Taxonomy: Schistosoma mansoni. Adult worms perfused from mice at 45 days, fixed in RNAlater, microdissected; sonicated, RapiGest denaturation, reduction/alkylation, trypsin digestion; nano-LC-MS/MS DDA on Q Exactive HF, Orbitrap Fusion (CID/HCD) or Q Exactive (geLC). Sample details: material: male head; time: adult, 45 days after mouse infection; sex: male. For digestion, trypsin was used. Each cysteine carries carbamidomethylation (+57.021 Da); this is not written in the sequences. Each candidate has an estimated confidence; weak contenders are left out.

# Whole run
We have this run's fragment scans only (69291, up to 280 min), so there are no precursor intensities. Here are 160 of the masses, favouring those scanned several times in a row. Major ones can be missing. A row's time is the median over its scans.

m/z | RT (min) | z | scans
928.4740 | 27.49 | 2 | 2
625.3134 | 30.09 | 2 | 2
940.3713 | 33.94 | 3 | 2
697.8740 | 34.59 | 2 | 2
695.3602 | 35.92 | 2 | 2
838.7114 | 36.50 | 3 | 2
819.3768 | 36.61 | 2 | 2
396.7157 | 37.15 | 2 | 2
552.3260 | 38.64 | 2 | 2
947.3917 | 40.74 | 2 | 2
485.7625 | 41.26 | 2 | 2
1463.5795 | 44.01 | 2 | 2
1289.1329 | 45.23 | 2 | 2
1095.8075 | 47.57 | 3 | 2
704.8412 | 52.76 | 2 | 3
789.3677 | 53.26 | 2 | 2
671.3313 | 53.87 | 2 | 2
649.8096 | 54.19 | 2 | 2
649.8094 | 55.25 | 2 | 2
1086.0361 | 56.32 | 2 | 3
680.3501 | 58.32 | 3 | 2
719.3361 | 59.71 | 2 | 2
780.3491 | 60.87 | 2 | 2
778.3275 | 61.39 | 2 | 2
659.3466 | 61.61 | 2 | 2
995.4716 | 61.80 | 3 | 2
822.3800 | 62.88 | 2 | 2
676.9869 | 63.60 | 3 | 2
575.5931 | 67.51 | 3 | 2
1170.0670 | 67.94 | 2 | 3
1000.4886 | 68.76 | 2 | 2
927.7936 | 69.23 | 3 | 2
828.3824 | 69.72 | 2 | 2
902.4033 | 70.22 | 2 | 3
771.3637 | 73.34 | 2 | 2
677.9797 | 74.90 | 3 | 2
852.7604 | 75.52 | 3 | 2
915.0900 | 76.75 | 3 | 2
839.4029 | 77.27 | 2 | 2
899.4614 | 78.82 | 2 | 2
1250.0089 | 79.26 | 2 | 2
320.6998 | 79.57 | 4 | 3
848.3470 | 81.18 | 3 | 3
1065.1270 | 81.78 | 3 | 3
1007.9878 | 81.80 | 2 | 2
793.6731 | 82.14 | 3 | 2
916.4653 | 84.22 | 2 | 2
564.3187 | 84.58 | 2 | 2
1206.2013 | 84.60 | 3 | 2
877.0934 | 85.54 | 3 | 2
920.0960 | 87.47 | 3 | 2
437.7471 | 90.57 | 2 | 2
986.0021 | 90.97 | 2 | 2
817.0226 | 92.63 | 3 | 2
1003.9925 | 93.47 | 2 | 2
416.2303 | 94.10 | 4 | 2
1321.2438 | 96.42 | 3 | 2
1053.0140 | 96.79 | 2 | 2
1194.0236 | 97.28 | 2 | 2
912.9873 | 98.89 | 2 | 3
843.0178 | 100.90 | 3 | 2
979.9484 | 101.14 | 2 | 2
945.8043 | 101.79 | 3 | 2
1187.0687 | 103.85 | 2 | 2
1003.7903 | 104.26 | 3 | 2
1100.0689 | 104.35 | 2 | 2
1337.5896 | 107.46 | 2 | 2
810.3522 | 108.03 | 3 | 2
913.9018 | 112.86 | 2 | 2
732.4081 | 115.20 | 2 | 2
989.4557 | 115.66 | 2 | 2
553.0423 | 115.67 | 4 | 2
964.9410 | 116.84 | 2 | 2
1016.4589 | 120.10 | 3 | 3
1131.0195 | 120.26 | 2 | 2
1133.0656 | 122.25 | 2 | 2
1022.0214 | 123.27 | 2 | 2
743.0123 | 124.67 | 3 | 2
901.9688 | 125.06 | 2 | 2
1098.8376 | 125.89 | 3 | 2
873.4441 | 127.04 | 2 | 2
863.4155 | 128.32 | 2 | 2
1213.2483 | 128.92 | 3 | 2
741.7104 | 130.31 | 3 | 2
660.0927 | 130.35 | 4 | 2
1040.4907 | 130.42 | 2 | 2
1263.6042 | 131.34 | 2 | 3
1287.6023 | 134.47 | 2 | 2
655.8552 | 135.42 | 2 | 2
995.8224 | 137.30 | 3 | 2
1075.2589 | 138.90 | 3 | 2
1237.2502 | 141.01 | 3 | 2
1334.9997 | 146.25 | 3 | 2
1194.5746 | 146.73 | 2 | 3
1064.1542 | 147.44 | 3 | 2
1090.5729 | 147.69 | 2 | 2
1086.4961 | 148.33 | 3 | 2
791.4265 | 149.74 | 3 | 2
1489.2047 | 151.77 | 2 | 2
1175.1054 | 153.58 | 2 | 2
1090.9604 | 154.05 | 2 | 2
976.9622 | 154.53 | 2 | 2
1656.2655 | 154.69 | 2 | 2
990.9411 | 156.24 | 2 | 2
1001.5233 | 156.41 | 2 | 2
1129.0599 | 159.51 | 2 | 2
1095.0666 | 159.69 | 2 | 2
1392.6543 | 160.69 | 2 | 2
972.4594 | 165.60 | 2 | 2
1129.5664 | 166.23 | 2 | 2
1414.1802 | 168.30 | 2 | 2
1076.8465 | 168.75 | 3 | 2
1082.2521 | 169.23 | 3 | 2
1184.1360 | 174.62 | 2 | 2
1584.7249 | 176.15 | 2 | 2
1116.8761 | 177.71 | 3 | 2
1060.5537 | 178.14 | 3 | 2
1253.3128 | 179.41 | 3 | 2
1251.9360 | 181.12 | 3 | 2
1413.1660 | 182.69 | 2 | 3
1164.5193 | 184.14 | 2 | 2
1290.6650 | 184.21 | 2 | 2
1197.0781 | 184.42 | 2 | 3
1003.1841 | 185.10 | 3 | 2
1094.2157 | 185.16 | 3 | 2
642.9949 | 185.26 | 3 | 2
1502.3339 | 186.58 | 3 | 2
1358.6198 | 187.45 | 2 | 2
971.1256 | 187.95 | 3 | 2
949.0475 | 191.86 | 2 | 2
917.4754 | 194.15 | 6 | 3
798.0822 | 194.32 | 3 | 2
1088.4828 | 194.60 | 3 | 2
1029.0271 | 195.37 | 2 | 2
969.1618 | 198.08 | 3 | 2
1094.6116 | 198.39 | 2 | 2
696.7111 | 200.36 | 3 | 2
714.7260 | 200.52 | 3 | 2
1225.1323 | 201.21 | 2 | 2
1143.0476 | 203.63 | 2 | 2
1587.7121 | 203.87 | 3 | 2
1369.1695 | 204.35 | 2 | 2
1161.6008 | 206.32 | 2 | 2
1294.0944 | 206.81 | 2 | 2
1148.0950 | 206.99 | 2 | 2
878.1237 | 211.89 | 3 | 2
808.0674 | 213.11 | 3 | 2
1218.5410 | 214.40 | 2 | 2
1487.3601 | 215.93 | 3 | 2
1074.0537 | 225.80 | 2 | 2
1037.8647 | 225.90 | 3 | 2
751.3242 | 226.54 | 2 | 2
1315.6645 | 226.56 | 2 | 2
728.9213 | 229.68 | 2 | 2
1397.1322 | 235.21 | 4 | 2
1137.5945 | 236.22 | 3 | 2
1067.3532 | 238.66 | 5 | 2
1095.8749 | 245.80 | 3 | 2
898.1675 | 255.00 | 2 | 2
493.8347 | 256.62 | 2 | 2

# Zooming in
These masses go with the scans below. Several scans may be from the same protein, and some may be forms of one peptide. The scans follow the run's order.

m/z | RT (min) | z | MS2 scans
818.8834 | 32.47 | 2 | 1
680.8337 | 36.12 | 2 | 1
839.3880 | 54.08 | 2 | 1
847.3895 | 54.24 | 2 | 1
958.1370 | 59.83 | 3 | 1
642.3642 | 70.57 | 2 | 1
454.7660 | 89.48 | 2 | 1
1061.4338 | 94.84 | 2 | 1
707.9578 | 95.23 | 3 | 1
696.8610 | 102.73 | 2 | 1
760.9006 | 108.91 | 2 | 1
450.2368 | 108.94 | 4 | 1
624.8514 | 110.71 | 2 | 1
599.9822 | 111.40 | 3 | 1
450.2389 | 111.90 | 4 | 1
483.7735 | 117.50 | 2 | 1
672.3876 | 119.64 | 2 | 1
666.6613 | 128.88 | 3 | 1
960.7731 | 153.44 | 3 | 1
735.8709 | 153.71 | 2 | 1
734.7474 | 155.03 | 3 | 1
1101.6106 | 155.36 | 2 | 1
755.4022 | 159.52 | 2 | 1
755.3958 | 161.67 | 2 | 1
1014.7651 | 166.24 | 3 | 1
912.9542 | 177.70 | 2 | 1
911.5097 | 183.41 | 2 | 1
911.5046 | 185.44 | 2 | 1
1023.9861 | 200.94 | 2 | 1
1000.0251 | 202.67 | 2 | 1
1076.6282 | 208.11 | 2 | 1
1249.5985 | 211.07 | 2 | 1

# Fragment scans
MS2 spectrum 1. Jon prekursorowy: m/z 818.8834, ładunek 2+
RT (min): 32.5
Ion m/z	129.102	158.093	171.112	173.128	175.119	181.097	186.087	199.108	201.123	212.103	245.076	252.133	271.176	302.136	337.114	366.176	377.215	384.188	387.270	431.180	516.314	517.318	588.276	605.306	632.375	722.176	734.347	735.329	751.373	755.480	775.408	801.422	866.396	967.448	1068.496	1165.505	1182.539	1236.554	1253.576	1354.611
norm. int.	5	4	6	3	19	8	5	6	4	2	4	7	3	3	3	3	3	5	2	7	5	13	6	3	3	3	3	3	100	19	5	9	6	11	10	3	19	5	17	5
Proposed sequence: ANPTANTTDPNYTTR [99%]
Annotated peaks:
158.093 → a2
171.112 → int(PT-CO)
175.119 → y1
181.097 → int(PT-H2O)
186.087 → b2
199.108 → int(PT)
212.103 → int(NP)
366.176 → b4-H2O
377.215 → y3
384.188 → b4
734.347 → y6-NH3
751.373 → y6
866.396 → y7
967.448 → y8
1068.496 → y9
1165.505 → y10-NH3
1182.539 → y10
1236.554 → y11-NH3
1253.576 → y11
1354.611 → y12

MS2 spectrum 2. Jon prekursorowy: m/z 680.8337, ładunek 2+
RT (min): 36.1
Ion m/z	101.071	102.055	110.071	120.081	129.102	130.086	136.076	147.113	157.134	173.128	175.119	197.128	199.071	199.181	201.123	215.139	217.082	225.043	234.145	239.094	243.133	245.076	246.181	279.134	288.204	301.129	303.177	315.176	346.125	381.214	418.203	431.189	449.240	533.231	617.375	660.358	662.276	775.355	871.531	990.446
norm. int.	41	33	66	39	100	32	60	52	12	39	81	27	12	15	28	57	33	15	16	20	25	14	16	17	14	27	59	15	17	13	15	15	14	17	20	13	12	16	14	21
Proposed sequence: LEENSQAEVDVK [90%]
Annotated peaks:
101.071 → imm. Q
102.055 → imm. E
129.102 → y1-H2O
130.086 → y1-NH3
147.113 → y1
215.139 → a2
243.133 → b2
246.181 → y2
660.358 → y6

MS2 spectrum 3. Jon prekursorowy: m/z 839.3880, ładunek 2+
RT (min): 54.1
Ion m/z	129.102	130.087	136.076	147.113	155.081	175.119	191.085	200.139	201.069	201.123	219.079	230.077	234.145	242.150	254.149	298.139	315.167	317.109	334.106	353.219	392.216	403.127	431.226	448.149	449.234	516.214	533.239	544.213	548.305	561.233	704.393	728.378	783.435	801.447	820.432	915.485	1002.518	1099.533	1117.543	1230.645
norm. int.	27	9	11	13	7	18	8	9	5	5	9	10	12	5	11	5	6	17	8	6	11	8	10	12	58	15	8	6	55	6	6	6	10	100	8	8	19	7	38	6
Proposed sequence: MSDNIDSNPGVVGGTSK [99%]
Annotated peaks:
129.102 → y1-H2O
130.087 → y1-NH3
147.113 → y1
155.081 → int(PG)
191.085 → a2
201.069 → b2-H2O
219.079 → b2
230.077 → int(DN)
234.145 → y2
254.149 → int(PGV)
315.167 → int(VGGT)
317.109 → int(SDN)
334.106 → b3
353.219 → int(PGVV)
392.216 → y4
431.226 → y5-H2O
448.149 → b4
449.234 → y5
533.239 → a5
548.305 → y6
561.233 → b5
704.393 → y8
783.435 → y9-H2O
801.447 → y9
915.485 → y10
1002.518 → y11
1099.533 → y12-H2O
1117.543 → y12

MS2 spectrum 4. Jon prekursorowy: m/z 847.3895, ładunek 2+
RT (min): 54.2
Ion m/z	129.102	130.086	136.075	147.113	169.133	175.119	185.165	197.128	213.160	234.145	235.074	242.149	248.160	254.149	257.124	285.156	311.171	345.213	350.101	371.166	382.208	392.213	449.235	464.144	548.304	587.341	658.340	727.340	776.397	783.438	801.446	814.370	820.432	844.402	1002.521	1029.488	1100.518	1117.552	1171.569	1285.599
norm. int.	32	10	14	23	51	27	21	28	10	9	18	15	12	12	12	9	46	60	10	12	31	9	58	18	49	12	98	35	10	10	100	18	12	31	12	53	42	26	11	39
Against scan 3, the neutral mass is about 16.00 Da heavier. The peaks in common include scan 3's y1, y2, y4, y5, y6, y9, y11 and y12. Moved by the same mass: that scan's b3 to 350.101, b4 to 464.144.
Proposed sequence: M(ox)SDNIDSNPGVVGGTSK [99%]
Annotated peaks:
129.102 → y1-H2O
130.086 → y1-NH3
147.113 → y1
234.145 → y2
235.074 → b2
254.149 → int(PGV)
350.101 → b3
392.213 → y4
449.235 → y5
464.144 → b4
548.304 → y6
783.438 → y9-H2O
801.446 → y9
1002.521 → y11
1100.518 → y12-NH3
1117.552 → y12
Probably mixed in: VIPVNAAGQGEPSEPTK [z=2] - b2 213.160, y2 248.160, y3 345.213, y6 658.340, y8 844.402, y10 1029.488, y13 1285.599

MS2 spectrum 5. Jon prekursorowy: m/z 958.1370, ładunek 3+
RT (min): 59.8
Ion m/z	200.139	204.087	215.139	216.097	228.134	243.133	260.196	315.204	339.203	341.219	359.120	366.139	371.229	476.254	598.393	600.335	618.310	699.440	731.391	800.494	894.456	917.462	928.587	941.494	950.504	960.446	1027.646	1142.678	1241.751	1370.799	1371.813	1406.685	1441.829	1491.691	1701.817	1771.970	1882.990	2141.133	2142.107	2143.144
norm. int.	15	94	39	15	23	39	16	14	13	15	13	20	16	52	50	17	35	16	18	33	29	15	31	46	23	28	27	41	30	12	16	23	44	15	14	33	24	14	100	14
Proposed sequence: LEENSQAEVDVKTTPIQIK plus O-linked sugar of composition HexNAc2Hex2 (+730.264 Da), site not determined [90%]
Annotated peaks:
204.087 → HexNAc oxonium
215.139 → a2
216.097 → int(SQ)
243.133 → b2
260.196 → y2
339.203 → int(PIQ)
341.219 → y6-H2O++
366.139 → HexHexNAc oxonium
371.229 → y3-NH3
598.393 → y5
699.440 → y6
800.494 → y7
928.587 → y8
941.494 → y17-H2O++
950.504 → y17++
1027.646 → y9
1142.678 → y10
1241.751 → y11
1370.799 → y12
1371.813 → y12 M+1
1441.829 → y13
1882.990 → y17-NH3
2142.107 → Y0

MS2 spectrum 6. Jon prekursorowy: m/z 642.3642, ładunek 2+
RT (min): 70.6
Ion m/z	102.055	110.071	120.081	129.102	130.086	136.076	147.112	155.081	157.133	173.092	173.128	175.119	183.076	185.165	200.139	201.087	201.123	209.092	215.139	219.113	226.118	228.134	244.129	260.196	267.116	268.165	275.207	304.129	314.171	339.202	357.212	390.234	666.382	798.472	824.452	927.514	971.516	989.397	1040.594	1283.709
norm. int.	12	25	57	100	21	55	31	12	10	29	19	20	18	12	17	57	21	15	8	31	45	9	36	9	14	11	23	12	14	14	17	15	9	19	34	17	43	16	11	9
Proposed sequence: DKIEGPALEALK [99%]
Annotated peaks:
102.055 → imm. E
129.102 → y1-H2O
130.086 → y1-NH3
147.112 → y1
226.118 → b2-H2O
244.129 → b2
260.196 → y2
339.202 → b3-H2O
357.212 → b3
798.472 → y8
824.452 → b8
927.514 → y9
1040.594 → y10
Probably mixed in: EAIFGTYIDKK [z=2] - b2 201.087, y2 275.207, b3 314.171, y3 390.234, y5 666.382, y8 971.516

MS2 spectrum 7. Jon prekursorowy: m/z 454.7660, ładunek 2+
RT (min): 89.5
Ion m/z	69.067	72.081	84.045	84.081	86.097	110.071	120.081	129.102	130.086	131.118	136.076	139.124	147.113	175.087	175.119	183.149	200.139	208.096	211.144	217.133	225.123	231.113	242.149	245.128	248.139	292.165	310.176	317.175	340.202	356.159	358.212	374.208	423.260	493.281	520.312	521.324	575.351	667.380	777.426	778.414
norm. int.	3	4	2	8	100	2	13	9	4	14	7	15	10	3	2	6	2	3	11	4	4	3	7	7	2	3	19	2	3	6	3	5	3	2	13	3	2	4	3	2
Proposed sequence: IQFPLYK [99%]
Annotated peaks:
84.045 → imm. Q-NH3
84.081 → imm. K-NH3
86.097 → imm. L/I
120.081 → imm. F
129.102 → y1-H2O
130.086 → y1-NH3
136.076 → imm. Y
147.113 → y1
183.149 → int(PL-CO)
211.144 → int(PL)
217.133 → int(FP-CO)
225.123 → b2-NH3
242.149 → b2
245.128 → int(FP)
292.165 → y2-H2O
310.176 → y2
358.212 → int(FPL)
374.208 → int(PLY)
423.260 → y3
520.312 → y4
667.380 → y5
778.414 → y6-NH3

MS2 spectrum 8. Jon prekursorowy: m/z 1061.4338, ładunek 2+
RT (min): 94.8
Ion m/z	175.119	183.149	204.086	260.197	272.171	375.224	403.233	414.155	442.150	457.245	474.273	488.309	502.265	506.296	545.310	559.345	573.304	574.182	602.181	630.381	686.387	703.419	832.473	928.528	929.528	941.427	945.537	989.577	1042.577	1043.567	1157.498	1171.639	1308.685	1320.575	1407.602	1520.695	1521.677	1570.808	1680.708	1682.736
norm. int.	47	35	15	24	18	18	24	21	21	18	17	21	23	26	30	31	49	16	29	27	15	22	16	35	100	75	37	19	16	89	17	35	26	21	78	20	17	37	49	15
Proposed sequence: SCGHCISYSEPFSQFCR [90%]
Annotated peaks:
175.119 → y1
414.155 → a4
442.150 → b4
574.182 → a5
602.181 → b5
941.427 → y7
1157.498 → y9
1320.575 → y10
1407.602 → y11
1520.695 → y12
1680.708 → y13

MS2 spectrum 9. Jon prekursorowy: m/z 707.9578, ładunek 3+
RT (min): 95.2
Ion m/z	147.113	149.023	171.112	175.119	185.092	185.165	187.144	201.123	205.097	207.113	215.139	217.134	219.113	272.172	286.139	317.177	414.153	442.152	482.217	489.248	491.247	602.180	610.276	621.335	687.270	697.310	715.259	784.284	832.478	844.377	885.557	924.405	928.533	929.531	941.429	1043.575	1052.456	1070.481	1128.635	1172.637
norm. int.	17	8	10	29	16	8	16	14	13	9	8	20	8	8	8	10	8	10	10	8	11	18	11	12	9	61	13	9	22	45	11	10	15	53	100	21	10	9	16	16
The same neutral mass as scan 8, at another charge and at about the same time. Shared peaks include scan 8's b4, b5, y1 and y7.
Proposed sequence: SCGHCISYSEPFSQFCR [99%]
Annotated peaks:
175.119 → y1
201.123 → int(IS)
414.153 → a4
442.152 → b4
482.217 → y3
602.180 → b5
610.276 → y4
687.270 → a6
697.310 → y5
715.259 → b6
784.284 → b7-H2O
844.377 → y6
924.405 → y7-NH3
941.429 → y7
1052.456 → y8-H2O
1070.481 → y8

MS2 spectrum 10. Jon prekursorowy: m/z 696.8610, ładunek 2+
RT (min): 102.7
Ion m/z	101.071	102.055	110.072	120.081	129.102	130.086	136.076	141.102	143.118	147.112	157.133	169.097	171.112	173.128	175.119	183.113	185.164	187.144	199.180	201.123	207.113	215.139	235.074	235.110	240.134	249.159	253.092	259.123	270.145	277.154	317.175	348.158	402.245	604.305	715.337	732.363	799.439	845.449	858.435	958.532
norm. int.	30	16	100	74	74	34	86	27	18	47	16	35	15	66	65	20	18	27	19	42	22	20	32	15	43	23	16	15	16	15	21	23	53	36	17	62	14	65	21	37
Proposed sequence: SLSM(ox)LLQSDVGAR [99%]
Annotated peaks:
101.071 → imm. Q
173.128 → a2
175.119 → y1
183.113 → b2-H2O
201.123 → b2
270.145 → b3-H2O
348.158 → int(LSM(ox))
402.245 → y4
604.305 → y6
715.337 → y7-NH3
732.363 → y7
845.449 → y8
858.435 → b8-H2O
958.532 → y9

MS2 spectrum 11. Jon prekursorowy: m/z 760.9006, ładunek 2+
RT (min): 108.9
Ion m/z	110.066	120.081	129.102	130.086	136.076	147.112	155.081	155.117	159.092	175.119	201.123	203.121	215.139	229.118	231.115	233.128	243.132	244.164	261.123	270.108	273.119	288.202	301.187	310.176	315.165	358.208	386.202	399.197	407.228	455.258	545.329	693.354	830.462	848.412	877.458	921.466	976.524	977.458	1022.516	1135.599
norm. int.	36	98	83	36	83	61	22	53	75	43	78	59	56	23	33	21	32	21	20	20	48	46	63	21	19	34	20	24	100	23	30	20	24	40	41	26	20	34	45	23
Proposed sequence: ASGGILTDLTGQPYK [99%]
Annotated peaks:
129.102 → y1-H2O
130.086 → y1-NH3
136.076 → imm. Y
147.112 → y1
273.119 → b4
310.176 → y2
315.165 → int(SGGI)
358.208 → a5
386.202 → b5
407.228 → y3
693.354 → y6
921.466 → y8
1022.516 → y9
1135.599 → y10

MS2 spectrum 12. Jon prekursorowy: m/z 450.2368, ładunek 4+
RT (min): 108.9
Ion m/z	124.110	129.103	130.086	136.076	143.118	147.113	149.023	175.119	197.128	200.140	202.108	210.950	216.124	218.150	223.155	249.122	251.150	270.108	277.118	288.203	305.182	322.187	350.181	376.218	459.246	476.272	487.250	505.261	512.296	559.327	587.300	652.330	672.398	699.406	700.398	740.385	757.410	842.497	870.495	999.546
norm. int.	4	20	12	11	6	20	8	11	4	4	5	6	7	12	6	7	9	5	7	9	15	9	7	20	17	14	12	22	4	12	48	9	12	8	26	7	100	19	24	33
Proposed sequence: HLAHQLGLEFFEASAK [99%]
Annotated peaks:
129.103 → y1-H2O
130.086 → y1-NH3
147.113 → y1
200.140 → y2-H2O
218.150 → y2
223.155 → a2
249.122 → int(EF-CO)
251.150 → b2
277.118 → int(EF)
305.182 → y3
322.187 → b3
376.218 → y4
459.246 → b4
487.250 → y5-H2O
505.261 → y5
587.300 → b5
652.330 → y6
740.385 → b7-NH3
757.410 → b7
842.497 → a8
870.495 → b8
999.546 → b9

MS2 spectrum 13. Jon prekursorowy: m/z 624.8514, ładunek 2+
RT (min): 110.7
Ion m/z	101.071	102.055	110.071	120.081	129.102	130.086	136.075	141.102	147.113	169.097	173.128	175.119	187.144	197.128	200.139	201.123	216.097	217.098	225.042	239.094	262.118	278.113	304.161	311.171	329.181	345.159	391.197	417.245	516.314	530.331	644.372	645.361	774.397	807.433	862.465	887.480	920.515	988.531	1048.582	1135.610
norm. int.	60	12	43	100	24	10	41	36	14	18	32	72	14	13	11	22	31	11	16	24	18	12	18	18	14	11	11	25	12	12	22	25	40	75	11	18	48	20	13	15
Proposed sequence: ISQLYNILER [99%]
Annotated peaks:
101.071 → imm. Q
102.055 → imm. E
136.075 → imm. Y
173.128 → a2
175.119 → y1
201.123 → b2
216.097 → int(SQ)
217.098 → int(SQ) M+1
278.113 → int(YN)
304.161 → y2
311.171 → b3-H2O
329.181 → b3
391.197 → int(LYN)
417.245 → y3
530.331 → y4
644.372 → y5
807.433 → y6
920.515 → y7
1048.582 → y8
1135.610 → y9

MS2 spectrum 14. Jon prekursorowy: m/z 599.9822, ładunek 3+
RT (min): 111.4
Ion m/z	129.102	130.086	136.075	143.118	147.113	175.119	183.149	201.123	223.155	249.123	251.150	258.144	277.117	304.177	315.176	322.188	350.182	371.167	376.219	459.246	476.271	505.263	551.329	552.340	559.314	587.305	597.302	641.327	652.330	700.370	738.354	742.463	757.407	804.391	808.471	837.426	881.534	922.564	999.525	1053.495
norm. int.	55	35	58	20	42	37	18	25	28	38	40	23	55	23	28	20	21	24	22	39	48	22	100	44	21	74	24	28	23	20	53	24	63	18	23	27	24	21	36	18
Same neutral mass as scan 12, at another charge, but 2 min later. The peaks in common include scan 12's b3, b4, b5, b7, y1, y4, y5 and y6.
Proposed sequence: HLAHQLGLEFFEASAK [99%]
Annotated peaks:
129.102 → y1-H2O
130.086 → y1-NH3
147.113 → y1
201.123 → y2-NH3
223.155 → a2
251.150 → b2
304.177 → b3-H2O
322.188 → b3
376.219 → y4
459.246 → b4
505.263 → y5
559.314 → a5
587.305 → b5
652.330 → y6
757.407 → b7

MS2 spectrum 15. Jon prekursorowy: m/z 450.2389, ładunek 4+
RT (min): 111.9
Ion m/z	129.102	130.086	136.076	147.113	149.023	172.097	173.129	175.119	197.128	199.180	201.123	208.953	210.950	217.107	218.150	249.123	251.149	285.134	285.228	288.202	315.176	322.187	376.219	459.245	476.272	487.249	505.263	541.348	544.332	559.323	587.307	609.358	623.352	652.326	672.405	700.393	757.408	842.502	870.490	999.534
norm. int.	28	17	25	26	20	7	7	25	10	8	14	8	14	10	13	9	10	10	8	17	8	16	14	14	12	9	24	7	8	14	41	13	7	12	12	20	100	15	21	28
The same neutral mass as scan 14, in a different charge state and at about the same time. Shared peaks include that scan's b3, b4, b5, b7, y1, y4, y5 and y6.
Proposed sequence: HLAHQLGLEFFEASAK [99%]
Annotated peaks:
129.102 → y1-H2O
130.086 → y1-NH3
147.113 → y1
201.123 → y2-NH3
218.150 → y2
251.149 → b2
322.187 → b3
376.219 → y4
459.245 → b4
487.249 → y5-H2O
505.263 → y5
587.307 → b5
652.326 → y6
700.393 → b6
757.408 → b7
842.502 → a8
870.490 → b8
999.534 → b9

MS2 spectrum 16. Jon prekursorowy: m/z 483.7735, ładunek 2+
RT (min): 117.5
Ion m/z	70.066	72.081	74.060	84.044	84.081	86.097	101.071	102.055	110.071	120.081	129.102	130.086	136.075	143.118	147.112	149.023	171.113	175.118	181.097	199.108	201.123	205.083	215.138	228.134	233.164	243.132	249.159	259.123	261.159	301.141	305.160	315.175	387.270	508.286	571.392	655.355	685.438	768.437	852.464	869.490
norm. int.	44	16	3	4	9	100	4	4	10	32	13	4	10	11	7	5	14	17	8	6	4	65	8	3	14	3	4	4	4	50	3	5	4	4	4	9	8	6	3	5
Proposed sequence: PTIFSVFR [90%]
Annotated peaks:
70.066 → imm. P
72.081 → imm. V
74.060 → imm. T
86.097 → imm. L/I
120.081 → imm. F
171.113 → a2
175.118 → y1
181.097 → b2-H2O
199.108 → b2
215.138 → int(TI)
233.164 → int(IF-CO)
261.159 → int(IF)
305.160 → y2-NH3
508.286 → y4
655.355 → y5
768.437 → y6
852.464 → y7-NH3
869.490 → y7

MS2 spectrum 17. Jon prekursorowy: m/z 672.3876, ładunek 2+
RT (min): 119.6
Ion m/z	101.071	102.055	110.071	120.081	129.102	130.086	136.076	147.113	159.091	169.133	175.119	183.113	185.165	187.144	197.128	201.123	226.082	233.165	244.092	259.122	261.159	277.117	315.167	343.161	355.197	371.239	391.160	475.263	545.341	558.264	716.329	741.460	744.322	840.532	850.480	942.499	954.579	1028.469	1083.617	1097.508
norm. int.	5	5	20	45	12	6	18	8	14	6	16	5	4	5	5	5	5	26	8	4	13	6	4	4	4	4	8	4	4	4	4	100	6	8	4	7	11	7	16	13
Proposed sequence: LFENVPVTGIVR [99%]
Annotated peaks:
102.055 → imm. E
120.081 → imm. F
169.133 → int(VP-CO)
175.119 → y1
183.113 → int(VT-H2O)
197.128 → int(VP)
201.123 → int(VT)
226.082 → int(EN-H2O)
233.165 → a2
244.092 → int(EN)
261.159 → b2
277.117 → int(FE)
343.161 → int(ENV)
355.197 → int(PVTG)
371.239 → y7++
391.160 → int(FEN)
545.341 → y5
741.460 → y7
840.532 → y8
954.579 → y9
1083.617 → y10

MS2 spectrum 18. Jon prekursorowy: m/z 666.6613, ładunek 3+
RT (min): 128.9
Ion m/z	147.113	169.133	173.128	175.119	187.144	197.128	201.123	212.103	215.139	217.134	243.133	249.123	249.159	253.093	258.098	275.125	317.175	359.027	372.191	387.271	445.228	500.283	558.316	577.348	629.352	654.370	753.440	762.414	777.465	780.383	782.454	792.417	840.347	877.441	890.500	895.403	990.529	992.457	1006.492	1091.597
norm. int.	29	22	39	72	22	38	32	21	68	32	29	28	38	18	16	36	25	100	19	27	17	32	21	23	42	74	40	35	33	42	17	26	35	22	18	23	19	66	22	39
Proposed sequence: HHGLIAYVDPDDYDVLR [99%]
Annotated peaks:
175.119 → y1
275.125 → b2
387.271 → y3
445.228 → b4
558.316 → b5
629.352 → b6
780.383 → y6
792.417 → b7
895.403 → y7
992.457 → y8
1006.492 → b9

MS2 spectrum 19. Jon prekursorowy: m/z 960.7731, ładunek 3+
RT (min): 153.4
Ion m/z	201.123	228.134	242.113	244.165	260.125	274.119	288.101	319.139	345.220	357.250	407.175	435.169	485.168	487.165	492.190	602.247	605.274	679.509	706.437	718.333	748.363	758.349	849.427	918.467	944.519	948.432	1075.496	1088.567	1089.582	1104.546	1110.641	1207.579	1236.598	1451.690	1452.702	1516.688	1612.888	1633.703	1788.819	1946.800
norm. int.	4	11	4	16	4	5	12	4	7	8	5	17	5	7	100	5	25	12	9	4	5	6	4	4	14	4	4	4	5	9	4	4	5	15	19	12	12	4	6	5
Proposed sequence: VQFPPSYLCPTCWSHSSTGELELGK [60%]
Annotated peaks:
228.134 → b2
1075.496 → b9-NH3
1788.819 → y16

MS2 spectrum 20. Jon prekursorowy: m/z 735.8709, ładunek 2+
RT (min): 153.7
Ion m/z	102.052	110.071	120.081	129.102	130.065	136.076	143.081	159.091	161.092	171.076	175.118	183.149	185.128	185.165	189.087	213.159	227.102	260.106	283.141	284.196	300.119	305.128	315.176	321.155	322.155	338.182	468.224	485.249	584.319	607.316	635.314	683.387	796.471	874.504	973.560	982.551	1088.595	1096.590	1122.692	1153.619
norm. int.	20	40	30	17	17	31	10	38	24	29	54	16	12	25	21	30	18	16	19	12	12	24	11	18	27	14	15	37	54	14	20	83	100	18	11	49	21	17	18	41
Proposed sequence: TSEGNWLVVFYR [99%]
Annotated peaks:
120.081 → imm. F
136.076 → imm. Y
159.091 → imm. W
161.092 → a2
171.076 → b2-H2O
175.118 → y1
185.165 → int(LV-CO)
189.087 → b2
213.159 → int(LV)
300.119 → b3-H2O
321.155 → y2-NH3
338.182 → y2
468.224 → y3-NH3
485.249 → y3
584.319 → y4
683.387 → y5
796.471 → y6
982.551 → y7
1096.590 → y8
1153.619 → y9

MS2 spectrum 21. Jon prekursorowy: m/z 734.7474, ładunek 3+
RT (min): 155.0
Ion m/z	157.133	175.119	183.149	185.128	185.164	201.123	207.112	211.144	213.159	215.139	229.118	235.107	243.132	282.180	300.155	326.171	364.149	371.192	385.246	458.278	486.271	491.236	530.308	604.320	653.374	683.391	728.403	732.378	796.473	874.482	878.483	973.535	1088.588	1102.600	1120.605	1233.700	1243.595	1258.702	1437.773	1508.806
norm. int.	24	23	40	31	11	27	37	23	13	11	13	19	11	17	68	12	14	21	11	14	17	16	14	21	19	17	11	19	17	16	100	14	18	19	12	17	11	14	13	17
Proposed sequence: LADIAPIAGFIEIPQHQLQK [90%]
Annotated peaks:
157.133 → a2
185.128 → b2
282.180 → int(IAP)
300.155 → b3
371.192 → int(ADIA)
486.271 → int(PIAGF)
491.236 → int(PQHQ)
604.320 → int(PQHQL)
653.374 → y5
732.378 → int(PQHQLQ)
878.483 → y7
1102.600 → y9-H2O
1120.605 → y9
1233.700 → y10
1437.773 → y12
1508.806 → y13

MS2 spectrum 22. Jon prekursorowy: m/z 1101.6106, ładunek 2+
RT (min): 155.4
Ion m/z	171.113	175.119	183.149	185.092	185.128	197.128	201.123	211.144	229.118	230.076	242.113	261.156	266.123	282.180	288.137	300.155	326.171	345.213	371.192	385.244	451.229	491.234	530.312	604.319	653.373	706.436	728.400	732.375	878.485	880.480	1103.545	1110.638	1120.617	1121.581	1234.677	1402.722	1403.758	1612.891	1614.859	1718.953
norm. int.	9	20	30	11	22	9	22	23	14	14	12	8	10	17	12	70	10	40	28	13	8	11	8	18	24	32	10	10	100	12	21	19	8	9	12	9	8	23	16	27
The same neutral mass as scan 21, at another charge and at about the same time. The peaks in common include scan 21's b2, b3, y5, y7 and y9.
Proposed sequence: LADIAPIAGFIEIPQHQLQK [90%]
Annotated peaks:
185.128 → b2
282.180 → int(IAP)
300.155 → b3
371.192 → int(ADIA)
491.234 → int(PQHQ)
604.319 → int(PQHQL)
653.373 → y5
732.375 → int(PQHQLQ)
878.485 → y7
1120.617 → y9
1718.953 → y15

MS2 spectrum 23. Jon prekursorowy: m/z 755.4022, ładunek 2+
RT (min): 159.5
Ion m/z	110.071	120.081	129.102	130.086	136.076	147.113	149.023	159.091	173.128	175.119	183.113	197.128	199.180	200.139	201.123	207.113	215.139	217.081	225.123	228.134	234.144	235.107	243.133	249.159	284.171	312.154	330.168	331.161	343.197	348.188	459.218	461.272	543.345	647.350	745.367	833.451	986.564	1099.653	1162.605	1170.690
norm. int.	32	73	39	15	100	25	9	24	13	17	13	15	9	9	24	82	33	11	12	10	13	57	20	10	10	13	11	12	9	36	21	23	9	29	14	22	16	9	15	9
Proposed sequence: AYLSEISVWLNSK [99%]
Annotated peaks:
129.102 → y1-H2O
130.086 → y1-NH3
136.076 → imm. Y
147.113 → y1
159.091 → imm. W
173.128 → int(LS-CO)
183.113 → int(LS-H2O)
200.139 → int(LN-CO)
201.123 → int(LS)
207.113 → a2
215.139 → int(EI-CO)
217.081 → int(SE)
225.123 → int(EI-H2O)
228.134 → int(LN)
234.144 → y2
235.107 → b2
243.133 → int(EI)
312.154 → int(LSE-H2O)
330.168 → int(LSE)
331.161 → y3-NH3
348.188 → b3
461.272 → y4
647.350 → y5
833.451 → y7
1162.605 → b10

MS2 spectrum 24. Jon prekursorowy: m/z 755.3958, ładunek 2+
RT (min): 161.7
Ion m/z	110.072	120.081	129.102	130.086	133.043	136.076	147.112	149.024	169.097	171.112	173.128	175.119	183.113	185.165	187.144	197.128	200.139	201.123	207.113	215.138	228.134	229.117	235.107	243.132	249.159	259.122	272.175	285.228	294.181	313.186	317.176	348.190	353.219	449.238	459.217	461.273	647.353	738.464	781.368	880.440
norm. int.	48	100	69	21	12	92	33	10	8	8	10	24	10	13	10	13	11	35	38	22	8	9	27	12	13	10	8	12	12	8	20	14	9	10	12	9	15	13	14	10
The same precursor as scan 23, but 2 min later. The peaks in common include that scan's b2, b3, y1, y4 and y5.
Proposed sequence: AYLSEISVWLNSK [90%]
Annotated peaks:
129.102 → y1-H2O
130.086 → y1-NH3
136.076 → imm. Y
147.112 → y1
207.113 → a2
235.107 → b2
348.190 → b3
461.273 → y4
647.353 → y5

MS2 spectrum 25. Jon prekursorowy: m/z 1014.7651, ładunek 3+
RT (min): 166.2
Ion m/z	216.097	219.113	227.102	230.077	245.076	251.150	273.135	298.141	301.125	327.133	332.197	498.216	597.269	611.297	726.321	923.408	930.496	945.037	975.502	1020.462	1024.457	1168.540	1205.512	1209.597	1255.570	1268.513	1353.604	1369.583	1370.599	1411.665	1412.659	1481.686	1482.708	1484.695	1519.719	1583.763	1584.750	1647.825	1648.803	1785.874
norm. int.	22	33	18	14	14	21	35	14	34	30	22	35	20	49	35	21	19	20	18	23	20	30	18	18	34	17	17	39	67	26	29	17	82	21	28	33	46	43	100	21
Proposed sequence: NWNWVLHLGSVDCEDETNM(ox)DLCYR [60%]
Annotated peaks:
273.135 → a2
301.125 → b2
498.216 → y3
611.297 → y4
726.321 → y5
923.408 → y7-CH4SO
1024.457 → y8-CH4SO
1268.513 → y10-CH4SO

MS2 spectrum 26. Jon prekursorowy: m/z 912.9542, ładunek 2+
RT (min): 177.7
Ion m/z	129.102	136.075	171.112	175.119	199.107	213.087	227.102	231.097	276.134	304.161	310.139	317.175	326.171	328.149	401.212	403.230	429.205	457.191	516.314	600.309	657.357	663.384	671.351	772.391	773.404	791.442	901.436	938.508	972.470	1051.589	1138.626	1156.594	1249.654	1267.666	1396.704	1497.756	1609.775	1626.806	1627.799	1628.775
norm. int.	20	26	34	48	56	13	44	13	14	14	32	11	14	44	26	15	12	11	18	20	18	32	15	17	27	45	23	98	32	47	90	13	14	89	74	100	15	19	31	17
Proposed sequence: TPETEESLFQFLVER [99%]
Annotated peaks:
171.112 → a2
175.119 → y1
199.107 → b2
213.087 → int(ET-H2O)
227.102 → int(PE)
231.097 → int(ET)
276.134 → int(FQ)
304.161 → y2
310.139 → b3-H2O
328.149 → b3
403.230 → y3
457.191 → int(PETE)
516.314 → y4
663.384 → y5
791.442 → y6
938.508 → y7
1051.589 → y8
1138.626 → y9
1249.654 → y10-H2O
1267.666 → y10
1396.704 → y11
1497.756 → y12
1609.775 → y13-NH3
1626.806 → y13
1627.799 → y13 M+1

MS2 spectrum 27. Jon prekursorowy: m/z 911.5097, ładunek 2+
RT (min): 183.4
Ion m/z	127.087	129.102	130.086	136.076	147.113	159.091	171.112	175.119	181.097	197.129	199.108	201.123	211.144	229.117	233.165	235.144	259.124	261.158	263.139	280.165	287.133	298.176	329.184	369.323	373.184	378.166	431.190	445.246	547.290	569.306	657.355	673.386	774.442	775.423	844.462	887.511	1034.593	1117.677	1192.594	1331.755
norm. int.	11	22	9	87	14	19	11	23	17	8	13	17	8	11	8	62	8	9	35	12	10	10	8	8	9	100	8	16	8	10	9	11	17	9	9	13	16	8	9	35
Proposed sequence: YVDLPTVFITNAVELK [90%]
Annotated peaks:
129.102 → y1-H2O
130.086 → y1-NH3
136.076 → imm. Y
147.113 → y1
171.112 → int(AV)
181.097 → int(PT-H2O)
199.108 → int(PT)
201.123 → int(TV)
211.144 → int(LP)
229.117 → int(DL)
233.165 → int(FI-CO)
235.144 → a2
261.158 → int(FI)
263.139 → b2
280.165 → int(PTV-H2O)
287.133 → int(TNA)
298.176 → int(PTV)
329.184 → int(ITN)
378.166 → b3
445.246 → int(PTVF)
673.386 → y6
774.442 → y7
887.511 → y8
1034.593 → y9
1331.755 → y12

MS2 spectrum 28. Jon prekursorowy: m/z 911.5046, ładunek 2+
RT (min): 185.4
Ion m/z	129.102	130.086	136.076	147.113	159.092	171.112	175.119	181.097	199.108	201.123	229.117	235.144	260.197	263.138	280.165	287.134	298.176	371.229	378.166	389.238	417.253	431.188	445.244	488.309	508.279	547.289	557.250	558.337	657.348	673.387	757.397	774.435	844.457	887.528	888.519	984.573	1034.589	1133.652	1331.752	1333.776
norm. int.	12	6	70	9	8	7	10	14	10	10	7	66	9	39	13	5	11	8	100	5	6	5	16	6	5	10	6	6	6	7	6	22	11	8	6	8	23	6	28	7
The same precursor as scan 27, but 2 min later. The peaks in common include scan 27's b2, b3, y1, y6, y7, y8, y9 and y12.
Proposed sequence: YVDLPTVFITNAVELK [99%]
Annotated peaks:
129.102 → y1-H2O
130.086 → y1-NH3
136.076 → imm. Y
147.113 → y1
171.112 → int(AV)
181.097 → int(PT-H2O)
199.108 → int(PT)
201.123 → int(TV)
229.117 → int(DL)
235.144 → a2
260.197 → y2
263.138 → b2
280.165 → int(PTV-H2O)
287.134 → int(TNA)
298.176 → int(PTV)
371.229 → y3-H2O
378.166 → b3
389.238 → y3
445.244 → int(PTVF)
488.309 → y4
673.387 → y6
774.435 → y7
887.528 → y8
1034.589 → y9
1133.652 → y10
1331.752 → y12

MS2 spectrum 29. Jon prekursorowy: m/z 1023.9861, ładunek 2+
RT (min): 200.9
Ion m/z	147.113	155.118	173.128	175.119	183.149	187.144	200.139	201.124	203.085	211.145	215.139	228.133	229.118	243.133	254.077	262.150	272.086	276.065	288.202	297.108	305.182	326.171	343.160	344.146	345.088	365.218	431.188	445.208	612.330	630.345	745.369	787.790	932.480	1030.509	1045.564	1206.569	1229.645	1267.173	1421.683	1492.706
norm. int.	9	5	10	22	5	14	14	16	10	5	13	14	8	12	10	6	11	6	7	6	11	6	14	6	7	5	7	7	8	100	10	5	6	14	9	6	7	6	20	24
Proposed sequence: DCSLDDIVVWVDPLDGTK [90%]
Annotated peaks:
147.113 → y1
276.065 → b2
305.182 → y3
326.171 → int(DPL)
344.146 → int(LDD)
345.088 → b3-H2O
612.330 → y6-H2O
630.345 → y6
745.369 → y7

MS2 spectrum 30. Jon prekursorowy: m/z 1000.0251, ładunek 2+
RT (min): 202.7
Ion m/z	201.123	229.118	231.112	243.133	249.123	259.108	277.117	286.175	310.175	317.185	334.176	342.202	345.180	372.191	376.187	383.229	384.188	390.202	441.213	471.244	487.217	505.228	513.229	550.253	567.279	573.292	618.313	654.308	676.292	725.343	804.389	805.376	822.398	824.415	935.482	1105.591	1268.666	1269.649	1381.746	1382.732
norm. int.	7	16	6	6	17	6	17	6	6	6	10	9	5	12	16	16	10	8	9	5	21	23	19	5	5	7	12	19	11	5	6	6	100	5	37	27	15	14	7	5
Proposed sequence: EFLDILYGILPASQEYK [99%]
Annotated peaks:
201.123 → int(LD-CO)
229.118 → int(LD)
249.123 → a2
259.108 → b2-H2O
277.117 → b2
310.175 → y2
334.176 → int(LYG)
342.202 → int(LDI)
372.191 → b3-H2O
376.187 → int(FLD)
384.188 → int(PASQ)
390.202 → b3
487.217 → b4-H2O
505.228 → b4
513.229 → int(PASQE)
550.253 → y4-NH3
567.279 → y4
618.313 → b5
654.308 → y5
676.292 → int(PASQEY)
725.343 → y6
804.389 → y7-H2O
805.376 → y7-NH3
822.398 → y7
935.482 → y8
1105.591 → y10
1268.666 → y11
1381.746 → y12

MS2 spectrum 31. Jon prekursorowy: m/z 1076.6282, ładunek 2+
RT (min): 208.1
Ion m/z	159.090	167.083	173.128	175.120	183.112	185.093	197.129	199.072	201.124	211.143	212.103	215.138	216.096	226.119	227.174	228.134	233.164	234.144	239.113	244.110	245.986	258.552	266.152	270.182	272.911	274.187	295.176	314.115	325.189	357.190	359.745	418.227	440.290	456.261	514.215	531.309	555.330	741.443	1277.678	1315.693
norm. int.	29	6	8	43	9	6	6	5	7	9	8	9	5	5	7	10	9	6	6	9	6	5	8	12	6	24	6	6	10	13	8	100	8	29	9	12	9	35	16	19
Proposed sequence: IVWGLVGLGVFGVNPLLPSSK [75%]
Annotated peaks:
159.090 → imm. W
228.134 → int(GLG)
234.144 → y2
270.182 → int(GLV)
357.190 → int(WGL)
418.227 → y4
456.261 → b4
531.309 → y5
741.443 → y7

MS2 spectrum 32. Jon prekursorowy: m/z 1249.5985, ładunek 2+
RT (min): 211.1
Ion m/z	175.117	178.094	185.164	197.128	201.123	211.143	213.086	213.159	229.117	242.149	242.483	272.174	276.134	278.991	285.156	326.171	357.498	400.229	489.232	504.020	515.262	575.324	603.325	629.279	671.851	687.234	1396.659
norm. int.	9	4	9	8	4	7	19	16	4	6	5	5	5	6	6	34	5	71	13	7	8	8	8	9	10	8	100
Proposed sequence: no confident match

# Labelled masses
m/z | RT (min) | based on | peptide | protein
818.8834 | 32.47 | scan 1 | ANPTANTTDPNYTTR | 3'(2'),5'-bisphosphate nucleotidase 1 (G4V7H0)
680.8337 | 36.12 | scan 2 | LEENSQAEVDVK | Sulfhydryl oxidase (A0A5K4FC78)
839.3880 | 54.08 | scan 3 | MSDNIDSNPGVVGGTSK | Ras-related protein Rab-3 (A0A5K4FFP1)
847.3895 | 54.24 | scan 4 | M(ox)SDNIDSNPGVVGGTSK | Ras-related protein Rab-3 (A0A5K4FFP1)
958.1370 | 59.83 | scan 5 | LEENSQAEVDVKTTPIQIK + O-linked sugar of composition HexNAc2Hex2 (+730.264 Da) (site open) | Sulfhydryl oxidase (A0A5K4FC78)
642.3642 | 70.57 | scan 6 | DKIEGPALEALK | Sulfhydryl oxidase (A0A5K4FC78)
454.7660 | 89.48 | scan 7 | IQFPLYK | Sulfhydryl oxidase (A0A5K4FC78)
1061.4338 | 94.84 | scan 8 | SCGHCISYSEPFSQFCR | Sulfhydryl oxidase (A0A5K4FC78)
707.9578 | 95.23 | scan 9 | SCGHCISYSEPFSQFCR | Sulfhydryl oxidase (A0A5K4FC78)
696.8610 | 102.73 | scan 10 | SLSM(ox)LLQSDVGAR | Sulfhydryl oxidase (A0A5K4FC78)
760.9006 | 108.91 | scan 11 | ASGGILTDLTGQPYK | 3'(2'),5'-bisphosphate nucleotidase 1 (G4V7H0)
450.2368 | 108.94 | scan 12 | HLAHQLGLEFFEASAK | Ras-related protein Rab-3 (A0A5K4FFP1)
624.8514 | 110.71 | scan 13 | ISQLYNILER | Transmembrane protein (A0A3Q0KSY7)
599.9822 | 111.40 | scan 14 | HLAHQLGLEFFEASAK | Ras-related protein Rab-3 (A0A5K4FFP1)
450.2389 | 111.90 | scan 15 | HLAHQLGLEFFEASAK | Ras-related protein Rab-3 (A0A5K4FFP1)
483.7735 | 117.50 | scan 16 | PTIFSVFR | Transmembrane protein (A0A3Q0KSY7)
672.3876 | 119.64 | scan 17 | LFENVPVTGIVR | Transmembrane protein (A0A3Q0KSY7)
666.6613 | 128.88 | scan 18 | HHGLIAYVDPDDYDVLR | Transmembrane protein (A0A3Q0KSY7)
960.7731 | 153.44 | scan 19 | VQFPPSYLCPTCWSHSSTGELELGK (uncertain) | Sulfhydryl oxidase (A0A5K4FC78), if the peptide is right
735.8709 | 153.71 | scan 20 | TSEGNWLVVFYR | Sulfhydryl oxidase (A0A5K4FC78)
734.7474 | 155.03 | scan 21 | LADIAPIAGFIEIPQHQLQK | Transmembrane protein (A0A3Q0KSY7)
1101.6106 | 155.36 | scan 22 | LADIAPIAGFIEIPQHQLQK | Transmembrane protein (A0A3Q0KSY7)
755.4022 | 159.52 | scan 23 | AYLSEISVWLNSK | Sulfhydryl oxidase (A0A5K4FC78)
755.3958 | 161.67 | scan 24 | AYLSEISVWLNSK | Sulfhydryl oxidase (A0A5K4FC78)
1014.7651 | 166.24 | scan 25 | NWNWVLHLGSVDCEDETNM(ox)DLCYR (uncertain) | Sulfhydryl oxidase (A0A5K4FC78), if the peptide is right
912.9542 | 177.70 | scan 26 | TPETEESLFQFLVER | Sulfhydryl oxidase (A0A5K4FC78)
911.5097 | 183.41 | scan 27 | YVDLPTVFITNAVELK | Sulfhydryl oxidase (A0A5K4FC78)
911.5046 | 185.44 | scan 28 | YVDLPTVFITNAVELK | Sulfhydryl oxidase (A0A5K4FC78)
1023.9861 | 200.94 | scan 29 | DCSLDDIVVWVDPLDGTK | 3'(2'),5'-bisphosphate nucleotidase 1 (G4V7H0)
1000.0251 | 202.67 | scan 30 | EFLDILYGILPASQEYK | Sulfhydryl oxidase (A0A5K4FC78)
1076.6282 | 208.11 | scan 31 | IVWGLVGLGVFGVNPLLPSSK (uncertain) | 3'(2'),5'-bisphosphate nucleotidase 1 (G4V7H0), if the peptide is right
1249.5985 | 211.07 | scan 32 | no label | -

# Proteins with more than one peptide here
- Scans 1, 11 and 29: 3 peptides of 3'(2'),5'-bisphosphate nucleotidase 1 (G4V7H0). These scans cover residues 101-118, 152-166 and 270-284 of its 325 residues. Scan 31 may belong here too.
- Scans 2, 5, 6, 7, 8, 9, 10, 20, 23, 24, 26, 27, 28 and 30: 11 peptides of Sulfhydryl oxidase (A0A5K4FC78). These scans cover residues 44-55, 57-73, 228-246, 258-312, 327-333, 500-514 and 522-537 of its 590 residues. Scans 19 and 25 may belong here too.
- Scans 3, 4, 12, 14 and 15: 2 peptides of Ras-related protein Rab-3 (A0A5K4FFP1). These scans cover residues 145-160 and 180-196 of its 217 residues.
- Scans 13, 16, 17, 18, 21 and 22: 5 peptides of Transmembrane protein (A0A3Q0KSY7). These scans cover residues 27-34, 149-168, 177-193, 237-246 and 293-304 of its 564 residues.